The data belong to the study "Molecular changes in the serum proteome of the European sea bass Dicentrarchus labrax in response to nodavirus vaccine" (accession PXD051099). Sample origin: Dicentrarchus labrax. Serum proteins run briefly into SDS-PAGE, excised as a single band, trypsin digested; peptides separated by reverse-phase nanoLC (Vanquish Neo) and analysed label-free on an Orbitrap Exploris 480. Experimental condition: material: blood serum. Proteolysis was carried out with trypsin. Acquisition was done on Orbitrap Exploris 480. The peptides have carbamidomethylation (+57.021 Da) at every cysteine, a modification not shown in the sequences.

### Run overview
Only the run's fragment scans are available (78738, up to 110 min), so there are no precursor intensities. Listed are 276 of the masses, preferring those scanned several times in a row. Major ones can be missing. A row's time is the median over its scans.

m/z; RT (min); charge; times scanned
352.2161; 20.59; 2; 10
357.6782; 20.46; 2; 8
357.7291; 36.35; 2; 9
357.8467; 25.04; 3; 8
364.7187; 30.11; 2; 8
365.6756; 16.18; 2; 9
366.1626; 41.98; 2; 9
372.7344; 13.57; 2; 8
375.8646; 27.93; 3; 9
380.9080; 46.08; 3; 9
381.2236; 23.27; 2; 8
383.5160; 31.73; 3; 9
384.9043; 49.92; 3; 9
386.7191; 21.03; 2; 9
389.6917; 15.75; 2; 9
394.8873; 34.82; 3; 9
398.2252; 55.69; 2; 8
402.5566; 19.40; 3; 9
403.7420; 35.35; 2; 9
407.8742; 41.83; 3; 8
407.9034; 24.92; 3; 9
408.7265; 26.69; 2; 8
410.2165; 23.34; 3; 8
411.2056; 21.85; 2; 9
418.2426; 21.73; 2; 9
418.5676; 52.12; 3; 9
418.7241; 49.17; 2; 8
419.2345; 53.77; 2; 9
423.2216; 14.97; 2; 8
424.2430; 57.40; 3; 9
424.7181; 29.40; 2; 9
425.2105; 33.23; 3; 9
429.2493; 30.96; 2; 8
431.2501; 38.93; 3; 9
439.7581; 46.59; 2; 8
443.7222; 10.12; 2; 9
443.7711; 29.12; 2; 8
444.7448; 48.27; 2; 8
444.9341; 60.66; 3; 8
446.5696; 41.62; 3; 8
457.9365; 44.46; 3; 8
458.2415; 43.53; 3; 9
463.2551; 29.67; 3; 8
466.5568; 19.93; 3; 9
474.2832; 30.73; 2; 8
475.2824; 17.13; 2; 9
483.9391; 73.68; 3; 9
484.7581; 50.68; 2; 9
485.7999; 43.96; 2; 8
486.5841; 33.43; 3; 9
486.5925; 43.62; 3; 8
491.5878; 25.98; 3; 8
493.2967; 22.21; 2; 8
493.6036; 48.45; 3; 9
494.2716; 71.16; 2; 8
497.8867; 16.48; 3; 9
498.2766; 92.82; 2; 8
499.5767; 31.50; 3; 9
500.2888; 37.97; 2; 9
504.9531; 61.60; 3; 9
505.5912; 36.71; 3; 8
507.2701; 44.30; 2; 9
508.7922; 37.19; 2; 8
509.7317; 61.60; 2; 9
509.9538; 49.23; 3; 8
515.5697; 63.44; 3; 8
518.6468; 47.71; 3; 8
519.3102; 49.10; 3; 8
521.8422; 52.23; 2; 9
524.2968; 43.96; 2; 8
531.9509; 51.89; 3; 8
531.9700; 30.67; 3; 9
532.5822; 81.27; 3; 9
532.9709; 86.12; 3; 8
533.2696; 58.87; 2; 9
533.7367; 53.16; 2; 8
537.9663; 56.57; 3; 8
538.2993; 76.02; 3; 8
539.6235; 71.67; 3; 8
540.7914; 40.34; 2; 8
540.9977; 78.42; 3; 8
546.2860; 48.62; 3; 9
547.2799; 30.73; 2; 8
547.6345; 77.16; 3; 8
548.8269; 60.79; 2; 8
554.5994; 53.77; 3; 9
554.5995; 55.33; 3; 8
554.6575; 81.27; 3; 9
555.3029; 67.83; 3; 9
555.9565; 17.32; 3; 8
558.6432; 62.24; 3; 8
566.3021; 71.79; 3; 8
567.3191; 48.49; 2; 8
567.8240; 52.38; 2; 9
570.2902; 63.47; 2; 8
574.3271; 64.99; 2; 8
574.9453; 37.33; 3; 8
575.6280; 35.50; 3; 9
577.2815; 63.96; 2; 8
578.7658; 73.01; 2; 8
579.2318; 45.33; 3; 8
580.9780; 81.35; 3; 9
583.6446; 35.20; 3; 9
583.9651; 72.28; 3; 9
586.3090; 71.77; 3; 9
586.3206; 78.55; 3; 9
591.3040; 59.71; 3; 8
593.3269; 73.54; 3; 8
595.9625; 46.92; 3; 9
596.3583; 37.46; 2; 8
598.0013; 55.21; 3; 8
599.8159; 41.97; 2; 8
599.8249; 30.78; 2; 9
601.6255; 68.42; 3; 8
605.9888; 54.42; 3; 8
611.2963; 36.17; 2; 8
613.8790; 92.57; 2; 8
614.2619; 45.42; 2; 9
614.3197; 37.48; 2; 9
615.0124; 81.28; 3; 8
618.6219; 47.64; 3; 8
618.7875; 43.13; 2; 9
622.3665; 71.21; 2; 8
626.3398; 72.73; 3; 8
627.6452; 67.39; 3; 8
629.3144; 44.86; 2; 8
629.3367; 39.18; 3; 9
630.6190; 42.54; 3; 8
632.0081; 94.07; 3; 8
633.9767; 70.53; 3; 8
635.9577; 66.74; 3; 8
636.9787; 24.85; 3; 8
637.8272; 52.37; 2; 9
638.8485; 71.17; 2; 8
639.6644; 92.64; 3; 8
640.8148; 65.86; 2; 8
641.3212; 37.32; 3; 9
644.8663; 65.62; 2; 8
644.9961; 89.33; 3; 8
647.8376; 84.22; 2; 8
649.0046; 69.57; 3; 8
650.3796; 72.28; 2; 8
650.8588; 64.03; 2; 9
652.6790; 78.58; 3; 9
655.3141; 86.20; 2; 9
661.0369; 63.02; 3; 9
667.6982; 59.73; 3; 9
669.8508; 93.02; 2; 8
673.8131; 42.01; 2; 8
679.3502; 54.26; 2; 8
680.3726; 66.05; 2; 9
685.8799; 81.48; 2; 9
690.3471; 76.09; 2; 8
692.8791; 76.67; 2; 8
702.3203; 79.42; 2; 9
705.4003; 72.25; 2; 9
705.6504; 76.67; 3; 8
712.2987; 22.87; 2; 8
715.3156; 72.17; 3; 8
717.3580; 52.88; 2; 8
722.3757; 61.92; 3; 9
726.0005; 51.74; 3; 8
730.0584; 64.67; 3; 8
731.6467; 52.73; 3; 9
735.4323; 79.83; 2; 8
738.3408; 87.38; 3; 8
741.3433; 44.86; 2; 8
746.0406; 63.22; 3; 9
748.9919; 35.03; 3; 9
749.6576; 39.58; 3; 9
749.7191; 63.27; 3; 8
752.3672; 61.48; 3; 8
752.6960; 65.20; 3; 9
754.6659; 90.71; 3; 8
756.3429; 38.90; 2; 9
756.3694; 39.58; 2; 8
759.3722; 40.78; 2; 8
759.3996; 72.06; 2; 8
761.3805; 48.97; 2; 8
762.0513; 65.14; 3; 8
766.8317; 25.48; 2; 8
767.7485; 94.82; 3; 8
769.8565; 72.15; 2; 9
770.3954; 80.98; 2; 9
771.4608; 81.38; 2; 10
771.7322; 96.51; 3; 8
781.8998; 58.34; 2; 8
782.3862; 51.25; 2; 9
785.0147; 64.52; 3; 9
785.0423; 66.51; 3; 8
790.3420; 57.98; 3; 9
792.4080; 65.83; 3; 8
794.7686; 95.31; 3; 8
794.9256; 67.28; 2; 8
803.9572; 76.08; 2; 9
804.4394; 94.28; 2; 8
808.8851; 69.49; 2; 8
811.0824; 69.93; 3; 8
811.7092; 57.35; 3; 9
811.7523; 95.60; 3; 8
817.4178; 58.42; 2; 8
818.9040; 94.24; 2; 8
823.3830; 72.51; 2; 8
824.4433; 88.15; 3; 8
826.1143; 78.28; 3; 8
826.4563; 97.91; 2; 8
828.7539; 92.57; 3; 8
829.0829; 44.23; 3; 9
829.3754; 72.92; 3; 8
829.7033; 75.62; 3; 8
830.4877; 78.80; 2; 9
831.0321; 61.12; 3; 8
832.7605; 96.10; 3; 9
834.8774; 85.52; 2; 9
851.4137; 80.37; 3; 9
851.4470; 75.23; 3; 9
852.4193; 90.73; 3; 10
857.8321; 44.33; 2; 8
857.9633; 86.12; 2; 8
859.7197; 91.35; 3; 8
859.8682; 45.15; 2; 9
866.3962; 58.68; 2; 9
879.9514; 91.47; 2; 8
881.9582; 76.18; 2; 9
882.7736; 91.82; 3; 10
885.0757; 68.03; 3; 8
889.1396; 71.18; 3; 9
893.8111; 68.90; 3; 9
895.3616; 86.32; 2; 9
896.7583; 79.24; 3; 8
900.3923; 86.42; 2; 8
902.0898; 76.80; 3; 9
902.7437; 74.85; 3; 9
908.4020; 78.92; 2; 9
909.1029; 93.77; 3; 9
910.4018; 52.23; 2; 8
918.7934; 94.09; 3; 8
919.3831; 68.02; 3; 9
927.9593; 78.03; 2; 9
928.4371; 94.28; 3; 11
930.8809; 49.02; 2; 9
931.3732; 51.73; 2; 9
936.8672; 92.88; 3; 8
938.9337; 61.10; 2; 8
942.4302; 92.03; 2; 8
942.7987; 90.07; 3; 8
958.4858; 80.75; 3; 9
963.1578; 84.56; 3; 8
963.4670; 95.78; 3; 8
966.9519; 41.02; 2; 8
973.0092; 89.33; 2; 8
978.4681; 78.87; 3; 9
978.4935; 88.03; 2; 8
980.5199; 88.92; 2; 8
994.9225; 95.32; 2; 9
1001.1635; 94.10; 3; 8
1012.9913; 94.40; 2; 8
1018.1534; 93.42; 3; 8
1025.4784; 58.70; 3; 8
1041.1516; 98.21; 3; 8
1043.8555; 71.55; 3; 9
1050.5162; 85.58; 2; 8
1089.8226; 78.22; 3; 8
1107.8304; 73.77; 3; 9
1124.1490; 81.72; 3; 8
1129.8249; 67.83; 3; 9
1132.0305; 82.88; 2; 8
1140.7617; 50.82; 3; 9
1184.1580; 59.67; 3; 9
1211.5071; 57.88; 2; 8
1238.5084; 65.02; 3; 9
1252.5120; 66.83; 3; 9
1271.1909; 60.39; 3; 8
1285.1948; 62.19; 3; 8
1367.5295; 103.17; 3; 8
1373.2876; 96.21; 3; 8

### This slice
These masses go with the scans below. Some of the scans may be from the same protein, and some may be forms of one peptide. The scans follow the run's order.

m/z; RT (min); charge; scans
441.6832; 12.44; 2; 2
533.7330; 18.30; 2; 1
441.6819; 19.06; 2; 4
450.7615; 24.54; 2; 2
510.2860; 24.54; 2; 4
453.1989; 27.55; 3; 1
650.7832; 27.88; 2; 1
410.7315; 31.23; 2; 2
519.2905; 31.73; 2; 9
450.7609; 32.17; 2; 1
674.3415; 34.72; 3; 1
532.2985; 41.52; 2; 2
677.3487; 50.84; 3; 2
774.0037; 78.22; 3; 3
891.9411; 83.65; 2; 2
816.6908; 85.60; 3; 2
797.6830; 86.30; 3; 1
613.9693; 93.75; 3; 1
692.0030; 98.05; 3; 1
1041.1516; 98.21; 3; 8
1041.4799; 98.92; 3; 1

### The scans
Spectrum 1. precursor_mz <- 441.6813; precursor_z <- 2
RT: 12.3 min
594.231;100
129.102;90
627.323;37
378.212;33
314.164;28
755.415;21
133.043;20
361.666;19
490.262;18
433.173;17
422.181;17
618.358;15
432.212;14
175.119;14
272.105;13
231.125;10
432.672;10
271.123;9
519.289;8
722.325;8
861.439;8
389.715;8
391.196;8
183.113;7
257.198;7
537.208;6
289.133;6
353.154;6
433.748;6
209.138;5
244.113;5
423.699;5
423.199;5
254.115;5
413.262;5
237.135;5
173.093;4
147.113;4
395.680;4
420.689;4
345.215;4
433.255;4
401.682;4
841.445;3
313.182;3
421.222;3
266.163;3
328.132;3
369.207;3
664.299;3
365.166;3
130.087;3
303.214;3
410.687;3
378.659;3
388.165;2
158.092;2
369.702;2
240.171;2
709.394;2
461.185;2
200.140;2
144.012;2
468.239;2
Call: CKGDCSR (98%)
Ions assigned:
133.043	a1+
158.092	y1-NH3+
175.119	y1+
271.123	b2-H2O+
272.105	b2-NH3+
289.133	b2+
353.154	y6-NH3++
361.666	y6++
422.181	y3+
432.672	precursor-H2O++
433.173	precursor-NH3++
461.185	b4+
537.208	y4+
594.231	y5+
722.325	y6+

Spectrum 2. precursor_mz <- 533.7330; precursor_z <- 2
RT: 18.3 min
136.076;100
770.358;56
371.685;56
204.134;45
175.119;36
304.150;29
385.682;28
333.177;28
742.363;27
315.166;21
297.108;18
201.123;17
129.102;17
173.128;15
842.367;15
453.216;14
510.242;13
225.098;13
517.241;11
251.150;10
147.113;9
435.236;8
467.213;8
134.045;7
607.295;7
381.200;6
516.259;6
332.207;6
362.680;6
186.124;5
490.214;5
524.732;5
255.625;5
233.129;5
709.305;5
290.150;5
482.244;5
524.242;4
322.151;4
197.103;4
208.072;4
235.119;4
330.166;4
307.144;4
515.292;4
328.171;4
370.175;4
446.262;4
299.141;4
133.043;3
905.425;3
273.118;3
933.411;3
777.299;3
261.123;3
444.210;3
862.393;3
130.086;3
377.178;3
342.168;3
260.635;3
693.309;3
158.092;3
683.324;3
Call: SHREPYYD (99%)
Ions assigned:
134.045	y1+
136.076	imm(Y)
197.103	a2+
225.098	b2+
233.129	internal-PY-CO
255.625	b4++
261.123	internal-PY
297.108	y2+
304.150	b5++
381.200	b3+
385.682	b6++
467.213	b7++
482.244	a4+
490.214	y7++
510.242	b4+
524.732	precursor-H2O++
607.295	b5+
742.363	a6+
770.358	b6+
842.367	y6+

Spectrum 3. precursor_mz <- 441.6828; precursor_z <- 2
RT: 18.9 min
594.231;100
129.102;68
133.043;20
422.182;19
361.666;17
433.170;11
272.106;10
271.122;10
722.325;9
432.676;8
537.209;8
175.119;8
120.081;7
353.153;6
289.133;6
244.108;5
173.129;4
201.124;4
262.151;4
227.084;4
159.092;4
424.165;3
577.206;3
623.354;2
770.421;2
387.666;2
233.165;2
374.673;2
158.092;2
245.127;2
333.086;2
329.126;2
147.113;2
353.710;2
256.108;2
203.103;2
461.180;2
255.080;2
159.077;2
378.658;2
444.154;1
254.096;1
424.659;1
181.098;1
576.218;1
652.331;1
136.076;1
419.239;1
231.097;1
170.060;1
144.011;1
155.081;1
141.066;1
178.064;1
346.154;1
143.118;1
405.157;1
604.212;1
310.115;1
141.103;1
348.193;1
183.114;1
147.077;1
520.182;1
The same precursor as scan 1, but 7 min later. Recurring here: that scan's b2+, b4+, y1+, y3+, y4+, y5+, y6+ and y6++.
Call: CKGDCSR (99%)
Ions assigned:
133.043	a1+
158.092	y1-NH3+
175.119	y1+
231.097	b4++
245.127	y2-NH3+
262.151	y2+
271.122	b2-H2O+
272.106	b2-NH3+
289.133	b2+
329.126	b3-NH3+
333.086	internal-GDC
346.154	b3+
353.153	y6-NH3++
361.666	y6++
405.157	y3-NH3+
422.182	y3+
432.676	precursor-H2O++
433.170	precursor-NH3++
444.154	b4-NH3+
461.180	b4+
520.182	y4-NH3+
537.209	y4+
576.218	y5-H2O+
577.206	y5-NH3+
594.231	y5+
722.325	y6+

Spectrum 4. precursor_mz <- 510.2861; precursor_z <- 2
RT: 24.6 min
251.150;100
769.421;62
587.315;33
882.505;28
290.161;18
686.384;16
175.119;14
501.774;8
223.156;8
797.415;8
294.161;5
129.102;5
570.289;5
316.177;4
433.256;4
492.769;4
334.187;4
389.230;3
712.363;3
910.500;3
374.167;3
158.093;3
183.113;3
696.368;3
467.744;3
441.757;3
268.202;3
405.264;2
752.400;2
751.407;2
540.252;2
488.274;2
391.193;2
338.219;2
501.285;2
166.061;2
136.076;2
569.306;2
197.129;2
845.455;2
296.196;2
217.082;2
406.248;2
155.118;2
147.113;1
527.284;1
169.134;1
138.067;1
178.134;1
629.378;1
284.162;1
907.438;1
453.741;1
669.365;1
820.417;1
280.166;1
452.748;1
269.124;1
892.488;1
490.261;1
Call: HLT(-h2o)VPVSER (90%)
Ions assigned:
155.118	internal-T(-h2o)V-CO
158.093	y1-NH3+
169.134	internal-LT(-h2o)-CO
175.119	y1+
183.113	internal-T(-h2o)V
197.129	internal-LT(-h2o)
217.082	internal-SE
223.156	a2+
251.150	b2+
280.166	internal-T(-h2o)VP
284.162	internal-PVS
294.161	y5++
296.196	internal-LT(-h2o)V
316.177	b3-H2O+
334.187	b3+
374.167	y3-NH3+
391.193	y3+
405.264	a4+
433.256	b4+
441.757	y8++
490.261	y4+
501.285	precursor-H2O++
501.774	precursor-NH3++
569.306	y5-H2O+
570.289	y5-NH3+
587.315	y5+
629.378	b6+
686.384	y6+
751.407	y7-H2O+
752.400	y7-NH3+
769.421	y7+
845.455	b8+
882.505	y8+

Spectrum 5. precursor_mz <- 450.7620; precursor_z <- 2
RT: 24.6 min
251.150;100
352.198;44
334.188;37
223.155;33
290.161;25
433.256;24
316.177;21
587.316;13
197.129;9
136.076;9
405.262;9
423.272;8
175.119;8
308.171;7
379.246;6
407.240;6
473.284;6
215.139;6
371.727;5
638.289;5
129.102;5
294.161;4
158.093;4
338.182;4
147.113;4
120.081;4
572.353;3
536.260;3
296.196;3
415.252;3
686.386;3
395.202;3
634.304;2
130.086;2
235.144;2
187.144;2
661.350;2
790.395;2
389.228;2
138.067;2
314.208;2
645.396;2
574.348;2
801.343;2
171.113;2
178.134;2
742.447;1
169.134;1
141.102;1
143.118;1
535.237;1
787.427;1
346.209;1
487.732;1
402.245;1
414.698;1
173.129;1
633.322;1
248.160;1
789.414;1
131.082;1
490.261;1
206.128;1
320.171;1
Against scan 4, the neutral mass is about 119.05 Da lighter. Recurring here: that scan's y1+, y4+, y5+, y5++ and y6+. Shifted by that mass: scan 4's b3+ to 215.139 (b2+ here), b4+ to 314.208 (b3+ here).
Call: LTVPVSER (85%)
Ions assigned:
158.093	y1-NH3+
175.119	y1+
187.144	a2+
197.129	b2-H2O+
215.139	b2+
294.161	y5++
296.196	b3-H2O+
314.208	b3+
490.261	y4+
587.316	y5+
686.386	y6+
787.427	y7+

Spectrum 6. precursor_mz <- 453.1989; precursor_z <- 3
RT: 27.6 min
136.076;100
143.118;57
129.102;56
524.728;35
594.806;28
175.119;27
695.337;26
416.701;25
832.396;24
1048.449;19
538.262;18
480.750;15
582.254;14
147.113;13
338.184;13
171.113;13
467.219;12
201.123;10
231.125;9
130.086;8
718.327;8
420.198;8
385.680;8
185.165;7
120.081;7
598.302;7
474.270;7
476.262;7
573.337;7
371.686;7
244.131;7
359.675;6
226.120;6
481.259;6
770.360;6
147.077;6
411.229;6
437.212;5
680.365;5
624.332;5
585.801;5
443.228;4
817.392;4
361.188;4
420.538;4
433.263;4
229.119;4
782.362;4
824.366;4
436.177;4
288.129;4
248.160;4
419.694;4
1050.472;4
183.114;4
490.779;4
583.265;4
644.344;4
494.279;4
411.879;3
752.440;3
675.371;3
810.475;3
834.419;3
Call: SHREPYYDYAG (40%)
Ions assigned:
136.076	imm(Y)
147.077	y2+
385.680	b6++
467.219	b7++
524.728	b8++
770.360	b6+
1048.449	b8+

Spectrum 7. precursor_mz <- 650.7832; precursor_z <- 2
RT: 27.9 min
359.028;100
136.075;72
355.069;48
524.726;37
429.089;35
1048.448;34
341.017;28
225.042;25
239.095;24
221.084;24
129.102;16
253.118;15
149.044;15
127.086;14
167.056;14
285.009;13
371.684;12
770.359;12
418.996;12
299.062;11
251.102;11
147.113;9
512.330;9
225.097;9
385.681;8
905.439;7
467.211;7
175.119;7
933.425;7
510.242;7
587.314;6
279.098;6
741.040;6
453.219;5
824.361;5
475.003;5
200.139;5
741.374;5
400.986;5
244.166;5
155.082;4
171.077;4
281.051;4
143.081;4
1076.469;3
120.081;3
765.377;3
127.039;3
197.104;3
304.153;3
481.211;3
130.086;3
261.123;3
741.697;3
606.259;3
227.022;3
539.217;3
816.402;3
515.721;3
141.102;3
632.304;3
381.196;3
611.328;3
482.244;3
Against scan 2, the neutral mass is about 234.10 Da heavier. Recurring here: scan 2's b2+, b3+, b4+, b5++, b6+, b6++ and b7++. Shifted by that mass: that scan's y6+ to 1076.469 (y8+ here).
Call: SHREPYYDYA (99%)
Ions assigned:
136.075	imm(Y)
197.104	a2+
225.097	b2+
253.118	y2+
304.153	b5++
381.196	b3+
385.681	b6++
467.211	b7++
482.244	a4+
510.242	b4+
515.721	b8-H2O++
524.726	b8++
539.217	internal-PYYD
606.259	b9++
770.359	b6+
933.425	b7+
1048.448	b8+
1076.469	y8+

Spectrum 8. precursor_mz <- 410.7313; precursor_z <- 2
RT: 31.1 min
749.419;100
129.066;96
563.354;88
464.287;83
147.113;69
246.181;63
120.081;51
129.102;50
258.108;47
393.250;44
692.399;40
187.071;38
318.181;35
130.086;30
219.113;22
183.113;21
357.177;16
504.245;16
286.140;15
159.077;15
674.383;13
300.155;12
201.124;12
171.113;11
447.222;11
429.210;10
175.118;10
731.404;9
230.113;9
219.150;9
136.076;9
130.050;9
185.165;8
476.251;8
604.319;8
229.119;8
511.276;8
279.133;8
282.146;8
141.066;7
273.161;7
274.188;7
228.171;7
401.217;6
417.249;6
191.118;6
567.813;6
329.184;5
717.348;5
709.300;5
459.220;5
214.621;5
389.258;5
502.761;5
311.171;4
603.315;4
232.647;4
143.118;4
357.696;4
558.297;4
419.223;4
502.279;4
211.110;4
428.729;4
Call: AGEVAFVK (99%)
Ions assigned:
120.081	imm(F)
129.066	b2+
129.102	y1-H2O+
130.086	y1-NH3+
143.118	internal-VA-CO
147.113	y1+
159.077	internal-GE-CO
171.113	internal-VA
187.071	internal-GE
191.118	internal-AF-CO
201.124	internal-EV-CO
211.110	internal-EV-H2O
219.113	internal-AF
228.171	y2-H2O+
229.119	internal-EV
230.113	a3+
232.647	y4++
246.181	y2+
258.108	b3+
282.146	internal-EVA-H2O
286.140	internal-GEV
300.155	internal-EVA
318.181	internal-VAF
329.184	a4+
357.177	b4+
393.250	y3+
417.249	internal-VAFV
447.222	internal-EVAF
464.287	y4+
563.354	y5+
674.383	y6-H2O+
692.399	y6+
731.404	y7-H2O+
749.419	y7+

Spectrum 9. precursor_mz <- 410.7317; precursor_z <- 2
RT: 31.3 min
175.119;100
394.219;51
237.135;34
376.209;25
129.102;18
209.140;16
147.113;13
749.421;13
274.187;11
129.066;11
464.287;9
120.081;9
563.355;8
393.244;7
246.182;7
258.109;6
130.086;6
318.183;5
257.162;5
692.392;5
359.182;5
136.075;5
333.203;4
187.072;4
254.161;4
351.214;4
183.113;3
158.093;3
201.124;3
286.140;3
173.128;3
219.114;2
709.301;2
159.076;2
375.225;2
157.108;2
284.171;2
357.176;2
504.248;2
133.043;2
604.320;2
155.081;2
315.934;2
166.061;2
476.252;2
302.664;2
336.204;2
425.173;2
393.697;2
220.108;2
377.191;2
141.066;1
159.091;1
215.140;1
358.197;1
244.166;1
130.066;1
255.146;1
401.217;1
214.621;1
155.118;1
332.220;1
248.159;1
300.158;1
The same precursor as scan 8 and at about the same time. Shared peaks include that scan's b3+, b4+, y1+, y2+, y4+, y5+, y6+ and y7+.
Call: AGEVAFVK (99%)
Ions assigned:
120.081	imm(F)
129.066	b2+
129.102	y1-H2O+
130.086	y1-NH3+
147.113	y1+
246.182	y2+
258.109	b3+
286.140	internal-GEV
300.158	internal-EVA
318.183	internal-VAF
357.176	b4+
464.287	y4+
563.355	y5+
692.392	y6+
749.421	y7+

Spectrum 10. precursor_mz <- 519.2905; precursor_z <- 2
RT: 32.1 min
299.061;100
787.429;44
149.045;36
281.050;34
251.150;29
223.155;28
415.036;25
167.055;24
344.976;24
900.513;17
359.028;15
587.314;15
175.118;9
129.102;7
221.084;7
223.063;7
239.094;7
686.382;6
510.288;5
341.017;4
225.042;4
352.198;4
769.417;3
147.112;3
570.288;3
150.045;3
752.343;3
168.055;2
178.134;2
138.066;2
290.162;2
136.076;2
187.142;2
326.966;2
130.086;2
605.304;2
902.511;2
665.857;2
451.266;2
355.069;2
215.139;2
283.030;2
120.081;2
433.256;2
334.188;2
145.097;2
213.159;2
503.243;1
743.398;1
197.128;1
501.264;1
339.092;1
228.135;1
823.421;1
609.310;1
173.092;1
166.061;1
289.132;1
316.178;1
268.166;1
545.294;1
Against scan 4, the neutral mass is about 18.01 Da heavier. Recurring here: that scan's b2+, y1+, y5+ and y6+. Shifted by that mass: that scan's b3+ to 352.198, b4+ to 451.266, y7+ to 787.429, y8+ to 900.513.
Call: HLTVPVSER (99%)
Ions assigned:
175.118	y1+
223.155	a2+
251.150	b2+
334.188	b3-H2O+
352.198	b3+
433.256	b4-H2O+
451.266	b4+
510.288	precursor-H2O++
570.288	y5-NH3+
587.314	y5+
686.382	y6+
769.417	y7-H2O+
787.429	y7+
900.513	y8+

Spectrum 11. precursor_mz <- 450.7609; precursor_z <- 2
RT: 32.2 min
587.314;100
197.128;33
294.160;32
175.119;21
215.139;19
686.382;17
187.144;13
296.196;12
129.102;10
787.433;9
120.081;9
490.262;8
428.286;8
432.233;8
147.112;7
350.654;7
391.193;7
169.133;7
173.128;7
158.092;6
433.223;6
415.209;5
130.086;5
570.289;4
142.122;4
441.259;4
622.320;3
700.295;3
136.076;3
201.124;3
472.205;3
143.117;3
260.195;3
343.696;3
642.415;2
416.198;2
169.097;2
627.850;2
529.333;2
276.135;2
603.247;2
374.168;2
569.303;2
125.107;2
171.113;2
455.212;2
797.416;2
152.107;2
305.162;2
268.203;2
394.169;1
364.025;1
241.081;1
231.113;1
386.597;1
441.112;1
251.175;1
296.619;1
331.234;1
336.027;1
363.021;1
The same precursor as scan 5, but 8 min later. Recurring here: scan 5's b2+, y1+, y4+, y5+, y5++, y6+ and y7+.
Call: LTVPVSER (99%)
Ions assigned:
158.092	y1-NH3+
173.128	internal-TV-CO
175.119	y1+
187.144	a2+
197.128	b2-H2O+
201.124	internal-TV
215.139	b2+
294.160	y5++
296.196	b3-H2O+
343.696	y6++
374.168	y3-NH3+
391.193	y3+
490.262	y4+
569.303	y5-H2O+
570.289	y5-NH3+
587.314	y5+
686.382	y6+
787.433	y7+

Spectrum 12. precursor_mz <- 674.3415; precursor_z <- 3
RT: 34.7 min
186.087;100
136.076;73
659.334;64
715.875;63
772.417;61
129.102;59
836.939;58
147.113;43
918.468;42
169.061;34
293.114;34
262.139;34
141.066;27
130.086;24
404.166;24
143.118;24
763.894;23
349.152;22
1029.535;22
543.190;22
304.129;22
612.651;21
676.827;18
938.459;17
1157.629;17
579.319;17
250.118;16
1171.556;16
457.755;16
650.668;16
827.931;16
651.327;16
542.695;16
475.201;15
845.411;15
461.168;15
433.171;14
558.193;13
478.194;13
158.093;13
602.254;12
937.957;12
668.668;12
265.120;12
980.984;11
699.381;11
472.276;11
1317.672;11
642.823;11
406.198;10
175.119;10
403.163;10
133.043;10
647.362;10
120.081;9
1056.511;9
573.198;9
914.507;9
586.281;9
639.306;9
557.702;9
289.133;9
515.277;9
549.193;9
Call: ANYELLCKDNTRAPIDK (99%)
Ions assigned:
129.102	y1-H2O+
130.086	y1-NH3+
133.043	imm(C(cam))
136.076	imm(Y)
147.113	y1+
158.093	a2+
169.061	b2-NH3+
186.087	b2+
262.139	y2+
265.120	internal-YE-CO
289.133	internal-CK
293.114	internal-YE
349.152	b3+
406.198	internal-YEL
457.755	y8++
461.168	b4-NH3+
472.276	y4+
478.194	b4+
579.319	y10++
612.651	y15+++
650.668	y16+++
659.334	y11++
668.668	precursor-NH3+++
715.875	y12++
772.417	y13++
827.931	y14-H2O++
836.939	y14++
914.507	y8+
918.468	y15++
937.957	b16++
938.459	b16++ isotope
1029.535	y9+
1157.629	y10+

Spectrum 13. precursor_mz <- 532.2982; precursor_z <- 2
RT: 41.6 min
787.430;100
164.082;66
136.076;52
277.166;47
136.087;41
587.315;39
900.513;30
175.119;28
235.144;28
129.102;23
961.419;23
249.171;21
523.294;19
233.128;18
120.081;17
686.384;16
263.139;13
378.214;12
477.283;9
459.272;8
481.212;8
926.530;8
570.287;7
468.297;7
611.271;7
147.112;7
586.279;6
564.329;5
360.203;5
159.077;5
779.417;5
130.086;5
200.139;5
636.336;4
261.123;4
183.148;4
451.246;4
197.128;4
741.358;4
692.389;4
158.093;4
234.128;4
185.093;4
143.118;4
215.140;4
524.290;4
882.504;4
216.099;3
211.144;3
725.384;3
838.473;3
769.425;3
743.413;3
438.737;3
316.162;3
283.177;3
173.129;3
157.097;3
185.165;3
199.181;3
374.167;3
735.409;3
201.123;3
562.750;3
Relative to scan 10, this peptide measures about 26.02 Da heavier. The peaks in common include that scan's y1+, y5+, y6+, y7+ and y8+. Moved by the same mass: that scan's b2+ to 277.166, b3+ to 378.214, b4+ to 477.283.
Call: (+26)-HLTVPVSER (85%)
Ions assigned:
136.087	a1+
158.093	y1-NH3+
164.082	b1+
173.129	internal-TV-CO
175.119	y1+
197.128	internal-VP
201.123	internal-TV
215.140	internal-LT
249.171	a2+
277.166	b2+
360.203	b3-H2O+
374.167	y3-NH3+
378.214	b3+
459.272	b4-H2O+
477.283	b4+
523.294	precursor-H2O++
570.287	y5-NH3+
587.315	y5+
686.384	y6+
769.425	y7-H2O+
787.430	y7+
882.504	y8-H2O+
900.513	y8+

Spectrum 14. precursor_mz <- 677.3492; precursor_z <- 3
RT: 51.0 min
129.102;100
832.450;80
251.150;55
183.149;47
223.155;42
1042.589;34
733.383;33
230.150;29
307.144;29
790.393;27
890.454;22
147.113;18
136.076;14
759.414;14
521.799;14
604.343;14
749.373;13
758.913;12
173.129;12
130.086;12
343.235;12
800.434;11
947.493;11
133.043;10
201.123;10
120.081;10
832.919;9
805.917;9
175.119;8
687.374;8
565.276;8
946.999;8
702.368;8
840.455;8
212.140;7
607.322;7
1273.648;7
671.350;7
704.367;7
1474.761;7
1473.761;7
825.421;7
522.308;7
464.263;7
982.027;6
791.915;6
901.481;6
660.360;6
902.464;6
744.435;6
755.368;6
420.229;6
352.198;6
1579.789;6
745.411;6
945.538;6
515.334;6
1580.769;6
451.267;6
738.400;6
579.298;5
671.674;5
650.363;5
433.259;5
Compared with scan 10, the neutral mass is about 992.46 Da heavier. The peaks in common include scan 10's b2+, b3+ and b4+. Shifted by that mass: scan 10's y5+ to 1579.789 (y13+ here).
Call: HLTVPVSERAN(deam)YELLCK (90%)
Ions assigned:
129.102	y1-H2O+
130.086	y1-NH3+
133.043	imm(C(cam))
136.076	imm(Y)
147.113	y1+
223.155	a2+
251.150	b2+
307.144	y2+
352.198	b3+
420.229	y3+
433.259	b4-H2O+
451.267	b4+
671.350	precursor-H2O+++
671.674	precursor-NH3+++
749.373	b13++
790.393	y13++
805.917	b14++
825.421	y6+
890.454	y15++
946.999	y16++
947.493	y16++ isotope
1579.789	y13+

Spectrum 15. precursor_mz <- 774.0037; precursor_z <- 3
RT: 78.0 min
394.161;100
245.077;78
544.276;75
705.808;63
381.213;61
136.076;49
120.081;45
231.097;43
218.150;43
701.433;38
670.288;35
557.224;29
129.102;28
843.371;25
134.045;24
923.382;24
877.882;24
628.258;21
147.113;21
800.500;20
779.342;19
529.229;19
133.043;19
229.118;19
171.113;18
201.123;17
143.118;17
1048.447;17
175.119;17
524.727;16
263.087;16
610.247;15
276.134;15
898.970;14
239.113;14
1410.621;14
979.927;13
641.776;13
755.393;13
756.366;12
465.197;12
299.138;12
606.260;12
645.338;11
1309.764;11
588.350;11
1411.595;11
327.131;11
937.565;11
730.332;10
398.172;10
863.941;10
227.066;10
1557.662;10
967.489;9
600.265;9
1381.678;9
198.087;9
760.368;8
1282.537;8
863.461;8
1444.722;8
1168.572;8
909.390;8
Relative to scan 7, this peptide measures about 1019.44 Da heavier. The peaks in common include that scan's b8+, b8++ and b9++.
Call: SHREPYYDYAGAFQCLVED (99%)
Ions assigned:
120.081	imm(F)
133.043	imm(C(cam))
134.045	y1+
136.076	imm(Y)
245.077	y2-H2O+
263.087	y2+
276.134	internal-GAF
524.727	b8++
606.260	b9++
641.776	b10++
670.288	b11++
705.808	b12++
779.342	b13++
843.371	b14++
923.382	b15++
979.927	b16++
1048.447	b8+
1282.537	b10+
1557.662	b13+

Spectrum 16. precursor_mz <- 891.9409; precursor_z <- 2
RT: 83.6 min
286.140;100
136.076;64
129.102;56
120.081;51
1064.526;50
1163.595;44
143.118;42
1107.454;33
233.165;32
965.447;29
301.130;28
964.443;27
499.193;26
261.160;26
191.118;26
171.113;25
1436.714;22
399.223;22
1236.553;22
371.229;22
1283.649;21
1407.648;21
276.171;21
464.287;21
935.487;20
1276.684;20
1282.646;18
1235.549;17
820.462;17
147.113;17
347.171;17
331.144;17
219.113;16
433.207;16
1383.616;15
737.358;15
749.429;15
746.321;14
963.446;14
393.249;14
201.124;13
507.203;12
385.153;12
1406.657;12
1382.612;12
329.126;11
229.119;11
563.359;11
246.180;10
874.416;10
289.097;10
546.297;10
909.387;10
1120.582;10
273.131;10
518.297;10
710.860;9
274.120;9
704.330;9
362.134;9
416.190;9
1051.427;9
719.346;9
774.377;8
Against scan 9, the neutral mass is about 962.42 Da heavier. Shared peaks include scan 9's y1+, y2+, y4+, y5+ and y7+.
Call: AFQCLVEDAGEVAFVK (99%)
Ions assigned:
120.081	imm(F)
129.102	y1-H2O+
147.113	y1+
191.118	a2+
219.113	b2+
246.180	y2+
286.140	internal-GEV
347.171	b3+
393.249	y3+
464.287	y4+
507.203	b4+
563.359	y5+
719.346	b6+
749.429	y7+
774.377	y14-NH3++
820.462	y8+
935.487	y9+
1064.526	y10+
1163.595	y11+
1276.684	y12+
1436.714	y13+

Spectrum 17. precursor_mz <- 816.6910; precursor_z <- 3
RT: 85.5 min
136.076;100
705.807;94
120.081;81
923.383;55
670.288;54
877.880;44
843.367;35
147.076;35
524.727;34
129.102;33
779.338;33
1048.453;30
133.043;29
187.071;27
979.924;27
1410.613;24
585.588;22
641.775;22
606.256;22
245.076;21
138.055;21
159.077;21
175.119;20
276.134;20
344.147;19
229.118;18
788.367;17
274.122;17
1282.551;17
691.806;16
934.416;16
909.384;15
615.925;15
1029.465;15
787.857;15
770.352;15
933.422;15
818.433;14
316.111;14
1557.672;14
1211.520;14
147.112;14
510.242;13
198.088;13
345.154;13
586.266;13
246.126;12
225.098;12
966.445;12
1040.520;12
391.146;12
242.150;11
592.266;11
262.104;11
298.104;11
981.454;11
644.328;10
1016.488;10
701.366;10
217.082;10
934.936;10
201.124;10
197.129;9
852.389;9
Relative to scan 15, the neutral mass is about 128.06 Da heavier. Shared peaks include that scan's b10++, b11++, b12++, b13+, b13++, b14++, b15++ and b16++. Shifted by that mass: that scan's y1+ to 262.104 (y3+ here), y2+ to 391.146 (y4+ here).
Call: SHREPYYDYAGAFQCLVEDAG (99%)
Ions assigned:
120.081	imm(F)
133.043	imm(C(cam))
136.076	imm(Y)
147.076	y2+
159.077	internal-DA-CO
187.071	internal-DA
201.124	internal-VE-CO
217.082	internal-ED-CO
225.098	b2+
229.118	internal-VE
245.076	internal-ED
246.126	internal-CL-CO
262.104	y3+
274.122	internal-CL
276.134	internal-FQ
298.104	internal-EDA-H2O
316.111	internal-EDA
344.147	internal-VED
391.146	y4+
510.242	b4+
524.727	b8++
606.256	b9++
641.775	b10++
670.288	b11++
705.807	b12++
770.352	b6+
779.338	b13++
843.367	b14++
923.383	b15++
933.422	b7+
979.924	b16++
1029.465	b17++
1048.453	b8+
1211.520	b9+
1282.551	b10+
1410.613	b12+
1557.672	b13+

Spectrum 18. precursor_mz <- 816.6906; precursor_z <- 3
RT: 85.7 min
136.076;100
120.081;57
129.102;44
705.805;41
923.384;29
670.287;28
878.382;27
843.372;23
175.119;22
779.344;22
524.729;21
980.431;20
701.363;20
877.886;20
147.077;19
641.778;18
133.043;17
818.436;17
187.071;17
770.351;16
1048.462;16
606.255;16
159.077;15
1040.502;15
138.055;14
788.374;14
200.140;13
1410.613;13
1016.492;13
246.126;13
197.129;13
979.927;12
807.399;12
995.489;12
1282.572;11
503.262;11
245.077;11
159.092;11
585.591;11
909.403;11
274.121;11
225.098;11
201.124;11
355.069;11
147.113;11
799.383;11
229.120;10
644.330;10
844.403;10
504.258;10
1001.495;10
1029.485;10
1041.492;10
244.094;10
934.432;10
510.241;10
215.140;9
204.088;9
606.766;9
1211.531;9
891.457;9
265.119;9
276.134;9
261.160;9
Same precursor as scan 17 and at about the same time. The peaks in common include that scan's b11++, b12+, b12++, b13++, b14++, b15++, b16++ and y2+.
Call: SHREPYYDYAGAFQCLVEDAG (99%)
Ions assigned:
120.081	imm(F)
133.043	imm(C(cam))
136.076	imm(Y)
147.077	y2+
159.077	internal-DA-CO
187.071	internal-DA
201.124	internal-VE-CO
225.098	b2+
229.120	internal-VE
244.094	y3-H2O+
245.077	internal-ED
246.126	internal-CL-CO
274.121	internal-CL
276.134	internal-FQ
510.241	b4+
524.729	b8++
606.255	b9++
641.778	b10++
670.287	b11++
705.805	b12++
770.351	b6+
779.344	b13++
843.372	b14++
923.384	b15++
979.927	b16++
980.431	b16++ isotope
1048.462	b8+
1211.531	b9+
1282.572	b10+
1410.613	b12+

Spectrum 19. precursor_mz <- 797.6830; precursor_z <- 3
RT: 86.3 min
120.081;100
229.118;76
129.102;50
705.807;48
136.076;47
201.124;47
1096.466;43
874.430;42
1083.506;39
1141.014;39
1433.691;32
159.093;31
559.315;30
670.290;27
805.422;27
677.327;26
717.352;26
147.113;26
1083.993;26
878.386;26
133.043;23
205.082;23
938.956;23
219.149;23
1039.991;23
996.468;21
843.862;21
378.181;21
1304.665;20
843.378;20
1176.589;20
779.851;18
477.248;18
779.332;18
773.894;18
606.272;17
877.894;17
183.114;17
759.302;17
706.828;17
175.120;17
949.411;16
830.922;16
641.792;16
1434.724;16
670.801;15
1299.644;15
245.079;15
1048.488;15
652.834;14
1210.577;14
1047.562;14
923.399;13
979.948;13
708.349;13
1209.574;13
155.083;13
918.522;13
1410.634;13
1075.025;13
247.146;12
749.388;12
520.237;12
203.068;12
Relative to scan 18, the neutral mass is about 57.02 Da lighter. The peaks in common include that scan's b10++, b11++, b12+, b12++, b13++, b14++, b15++ and b16++.
Call: SHREPYYDYAGAFQCLVEDA (80%)
Ions assigned:
120.081	imm(F)
133.043	imm(C(cam))
136.076	imm(Y)
205.082	y2+
606.272	b9++
641.792	b10++
670.290	b11++
705.807	b12++
779.332	b13++
843.378	b14++
923.399	b15++
979.948	b16++
1083.993	y18++
1410.634	b12+

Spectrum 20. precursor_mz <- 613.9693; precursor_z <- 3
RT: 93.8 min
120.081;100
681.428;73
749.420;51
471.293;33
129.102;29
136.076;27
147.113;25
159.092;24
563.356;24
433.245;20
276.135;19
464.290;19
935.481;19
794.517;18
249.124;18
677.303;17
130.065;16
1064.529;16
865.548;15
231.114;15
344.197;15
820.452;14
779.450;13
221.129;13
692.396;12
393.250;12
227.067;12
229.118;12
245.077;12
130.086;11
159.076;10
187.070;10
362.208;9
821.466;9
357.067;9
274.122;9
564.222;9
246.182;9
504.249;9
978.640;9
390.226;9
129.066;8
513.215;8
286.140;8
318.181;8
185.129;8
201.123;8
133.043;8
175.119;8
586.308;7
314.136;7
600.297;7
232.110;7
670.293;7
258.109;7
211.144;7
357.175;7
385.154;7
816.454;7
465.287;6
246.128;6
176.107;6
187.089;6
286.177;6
Compared with scan 16, this peptide measures about 57.02 Da heavier. The peaks in common include scan 16's y2+, y3+, y4+, y5+, y7+, y8+, y9+ and y10+. Moved by the same mass: scan 16's b2+ to 276.135 (b3+ here), b4+ to 564.222 (b5+ here).
Call: GAFQCLVEDAGEVAFVK (99%)
Ions assigned:
120.081	imm(F)
129.066	b2+
129.102	y1-H2O+
130.086	y1-NH3+
133.043	imm(C(cam))
147.113	y1+
246.182	y2+
258.109	internal-AGE
276.135	b3+
286.140	internal-GEV
318.181	internal-VAF
357.175	internal-AGEV
393.250	y3+
464.290	y4+
563.356	y5+
564.222	b5+
677.303	b6+
692.396	y6+
749.420	y7+
820.452	y8+
935.481	y9+
1064.529	y10+

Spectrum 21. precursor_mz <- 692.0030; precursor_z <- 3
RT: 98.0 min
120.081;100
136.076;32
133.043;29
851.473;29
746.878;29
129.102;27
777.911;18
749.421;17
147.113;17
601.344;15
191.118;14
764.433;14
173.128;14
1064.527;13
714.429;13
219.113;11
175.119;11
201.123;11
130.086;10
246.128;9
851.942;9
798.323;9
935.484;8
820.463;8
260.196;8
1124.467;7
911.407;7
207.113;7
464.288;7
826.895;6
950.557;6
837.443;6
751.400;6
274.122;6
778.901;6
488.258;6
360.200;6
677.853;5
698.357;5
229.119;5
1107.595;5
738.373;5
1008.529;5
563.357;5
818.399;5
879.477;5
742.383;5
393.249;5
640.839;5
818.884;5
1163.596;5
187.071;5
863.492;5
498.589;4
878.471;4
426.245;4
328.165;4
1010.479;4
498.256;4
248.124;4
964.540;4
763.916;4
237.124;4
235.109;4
Relative to scan 20, the neutral mass is about 234.10 Da heavier. Shared peaks include scan 20's y1+, y3+, y4+, y5+, y7+, y8+, y9+ and y10+. Shifted by that mass: scan 20's b5+ to 798.323 (b7+ here), b6+ to 911.407 (b8+ here).
Call: YAGAFQCLVEDAGEVAFVK (99%)
Ions assigned:
120.081	imm(F)
129.102	y1-H2O+
130.086	y1-NH3+
133.043	imm(C(cam))
136.076	imm(Y)
147.113	y1+
207.113	a2+
235.109	b2+
274.122	b3-H2O+
393.249	y3+
464.288	y4+
563.357	y5+
749.421	y7+
798.323	b7+
820.463	y8+
911.407	b8+
935.484	y9+
1010.479	b9+
1064.527	y10+
1163.596	y11+

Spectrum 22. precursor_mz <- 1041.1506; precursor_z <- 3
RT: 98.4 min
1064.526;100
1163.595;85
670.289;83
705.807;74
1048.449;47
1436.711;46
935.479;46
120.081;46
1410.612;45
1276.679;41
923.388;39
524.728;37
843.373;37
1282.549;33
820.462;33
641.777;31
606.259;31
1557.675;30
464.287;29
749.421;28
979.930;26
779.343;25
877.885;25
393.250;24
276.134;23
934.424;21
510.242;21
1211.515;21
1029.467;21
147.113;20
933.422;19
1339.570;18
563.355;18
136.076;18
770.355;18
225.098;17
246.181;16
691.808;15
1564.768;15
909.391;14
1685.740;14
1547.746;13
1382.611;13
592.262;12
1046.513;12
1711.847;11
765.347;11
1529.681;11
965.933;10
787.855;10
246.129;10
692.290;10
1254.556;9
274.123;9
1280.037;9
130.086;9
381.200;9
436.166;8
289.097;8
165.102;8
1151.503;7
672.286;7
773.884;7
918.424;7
Compared with scan 17, this peptide measures about 673.38 Da heavier. Shared peaks include scan 17's b12+, b12++, b13+, b13++, b14++, b15++, b16++ and b17++. Shifted by that mass: scan 17's y2+ to 820.462 (y8+ here), y3+ to 935.479 (y9+ here), y4+ to 1064.526 (y10+ here).
Call: SHREPYYDYAGAFQCLVEDAGEVAFVK (99%)
Ions assigned:
120.081	imm(F)
130.086	y1-NH3+
136.076	imm(Y)
147.113	y1+
225.098	b2+
246.129	internal-CL-CO
246.181	y2+
274.123	internal-CL
276.134	internal-FQ
289.097	internal-QC
381.200	b3+
393.250	y3+
436.166	internal-FQC
464.287	y4+
510.242	b4+
524.728	b8++
563.355	y5+
606.259	b9++
641.777	b10++
670.289	b11++
705.807	b12++
749.421	y7+
770.355	b6+
773.884	y14-H2O++
779.343	b13++
820.462	y8+
843.373	b14++
923.388	b15++
933.422	b7+
934.424	b7+ isotope
935.479	y9+
979.930	b16++
1029.467	b17++
1046.513	y10-H2O+
1048.449	b8+
1064.526	y10+
1151.503	b19++
1163.595	y11+
1211.515	b9+
1254.556	a10+
1276.679	y12+
1282.549	b10+
1339.570	b11+
1382.611	a12+
1410.612	b12+
1436.711	y13+
1529.681	a13+
1547.746	y14-NH3+
1557.675	b13+
1564.768	y14+
1685.740	b14+
1711.847	y15+

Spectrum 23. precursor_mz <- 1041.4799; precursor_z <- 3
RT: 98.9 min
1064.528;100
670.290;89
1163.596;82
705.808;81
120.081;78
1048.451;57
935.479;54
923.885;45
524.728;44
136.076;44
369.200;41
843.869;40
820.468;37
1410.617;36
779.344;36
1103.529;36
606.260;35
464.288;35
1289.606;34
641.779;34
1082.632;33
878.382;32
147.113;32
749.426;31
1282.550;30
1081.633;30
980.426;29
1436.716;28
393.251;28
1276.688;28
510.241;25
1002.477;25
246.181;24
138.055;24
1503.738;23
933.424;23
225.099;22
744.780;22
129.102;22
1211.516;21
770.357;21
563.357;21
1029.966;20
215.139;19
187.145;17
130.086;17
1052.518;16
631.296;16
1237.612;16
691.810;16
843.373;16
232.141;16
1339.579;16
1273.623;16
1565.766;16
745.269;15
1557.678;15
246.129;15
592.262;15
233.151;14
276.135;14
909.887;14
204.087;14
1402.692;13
Against scan 22, the neutral mass is about 0.99 Da heavier. The peaks in common include that scan's y5+, y7+, y8+, y9+, y10+, y11+, y12+ and y13+. Shifted by that mass, divided by the ion's charge: that scan's b14++ to 843.869, b15++ to 923.885, b16++ to 980.426, b17++ to 1029.966, y14+ to 1565.766.
Call: SHREPYYDYAGAFQ(deam)CLVEDAGEVAFVK (99%)
Ions assigned:
120.081	imm(F)
129.102	y1-H2O+
130.086	y1-NH3+
136.076	imm(Y)
147.113	y1+
225.099	b2+
246.181	y2+
276.135	internal-GAF
393.251	y3+
464.288	y4+
510.241	b4+
524.728	b8++
563.357	y5+
606.260	b9++
641.779	b10++
670.290	b11++
705.808	b12++
749.426	y7+
770.357	b6+
779.344	b13++
820.468	y8+
843.869	b14++
923.885	b15++
933.424	b7+
935.479	y9+
980.426	b16++
1029.966	b17++
1048.451	b8+
1064.528	y10+
1163.596	y11+
1211.516	b9+
1276.688	y12+
1282.550	b10+
1339.579	b11+
1410.617	b12+
1436.716	y13+
1557.678	b13+
1565.766	y14+

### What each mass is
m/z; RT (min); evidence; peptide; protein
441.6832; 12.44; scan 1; CKGDCSR; Serotransferrin (A0A8C4EEN9)
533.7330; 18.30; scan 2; SHREPYYD; Serotransferrin (A0A8C4EEN9)
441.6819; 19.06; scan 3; CKGDCSR; Serotransferrin (A0A8C4EEN9)
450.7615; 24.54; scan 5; LTVPVSER; Serotransferrin (A0A8C4EEN9)
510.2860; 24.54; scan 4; HLT(-h2o)VPVSER; Serotransferrin (A0A8C4EEN9)
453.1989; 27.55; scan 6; SHREPYYDYAG (only a guess); Serotransferrin (A0A8C4EEN9), if the peptide is right
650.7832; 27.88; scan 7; SHREPYYDYA; Serotransferrin (A0A8C4EEN9)
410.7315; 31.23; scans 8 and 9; AGEVAFVK; Serotransferrin (A0A8C4EEN9)
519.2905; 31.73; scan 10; HLTVPVSER; Serotransferrin (A0A8C4EEN9)
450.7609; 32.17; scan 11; LTVPVSER; Serotransferrin (A0A8C4EEN9)
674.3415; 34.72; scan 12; ANYELLCKDNTRAPIDK; Serotransferrin (A0A8C4EEN9)
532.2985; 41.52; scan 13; (+26)-HLTVPVSER; Serotransferrin (A0A8C4EEN9)
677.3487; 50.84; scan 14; HLTVPVSERAN(deam)YELLCK; Serotransferrin (A0A8C4EEN9)
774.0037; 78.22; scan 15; SHREPYYDYAGAFQCLVED; Serotransferrin (A0A8C4EEN9)
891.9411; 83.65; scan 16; AFQCLVEDAGEVAFVK; Serotransferrin (A0A8C4EEN9)
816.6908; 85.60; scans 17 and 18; SHREPYYDYAGAFQCLVEDAG; Serotransferrin (A0A8C4EEN9)
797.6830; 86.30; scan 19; SHREPYYDYAGAFQCLVEDA (uncertain); Serotransferrin (A0A8C4EEN9), if the peptide is right
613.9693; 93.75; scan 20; GAFQCLVEDAGEVAFVK; Serotransferrin (A0A8C4EEN9)
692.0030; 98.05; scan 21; YAGAFQCLVEDAGEVAFVK; Serotransferrin (A0A8C4EEN9)
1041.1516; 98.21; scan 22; SHREPYYDYAGAFQCLVEDAGEVAFVK; Serotransferrin (A0A8C4EEN9)
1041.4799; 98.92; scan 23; SHREPYYDYAGAFQ(deam)CLVEDAGEVAFVK; Serotransferrin (A0A8C4EEN9)

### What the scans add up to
- Scans 1, 2, 3, 4, 5, 7, 8, 9, 10, 11, 12, 13, 14, 15, 16, 17, 18, 20, 21, 22 and 23: 14 peptides of Serotransferrin (A0A8C4EEN9). These scans cover residues 186-245 of its 685 residues. Scans 6 and 19 may belong here too.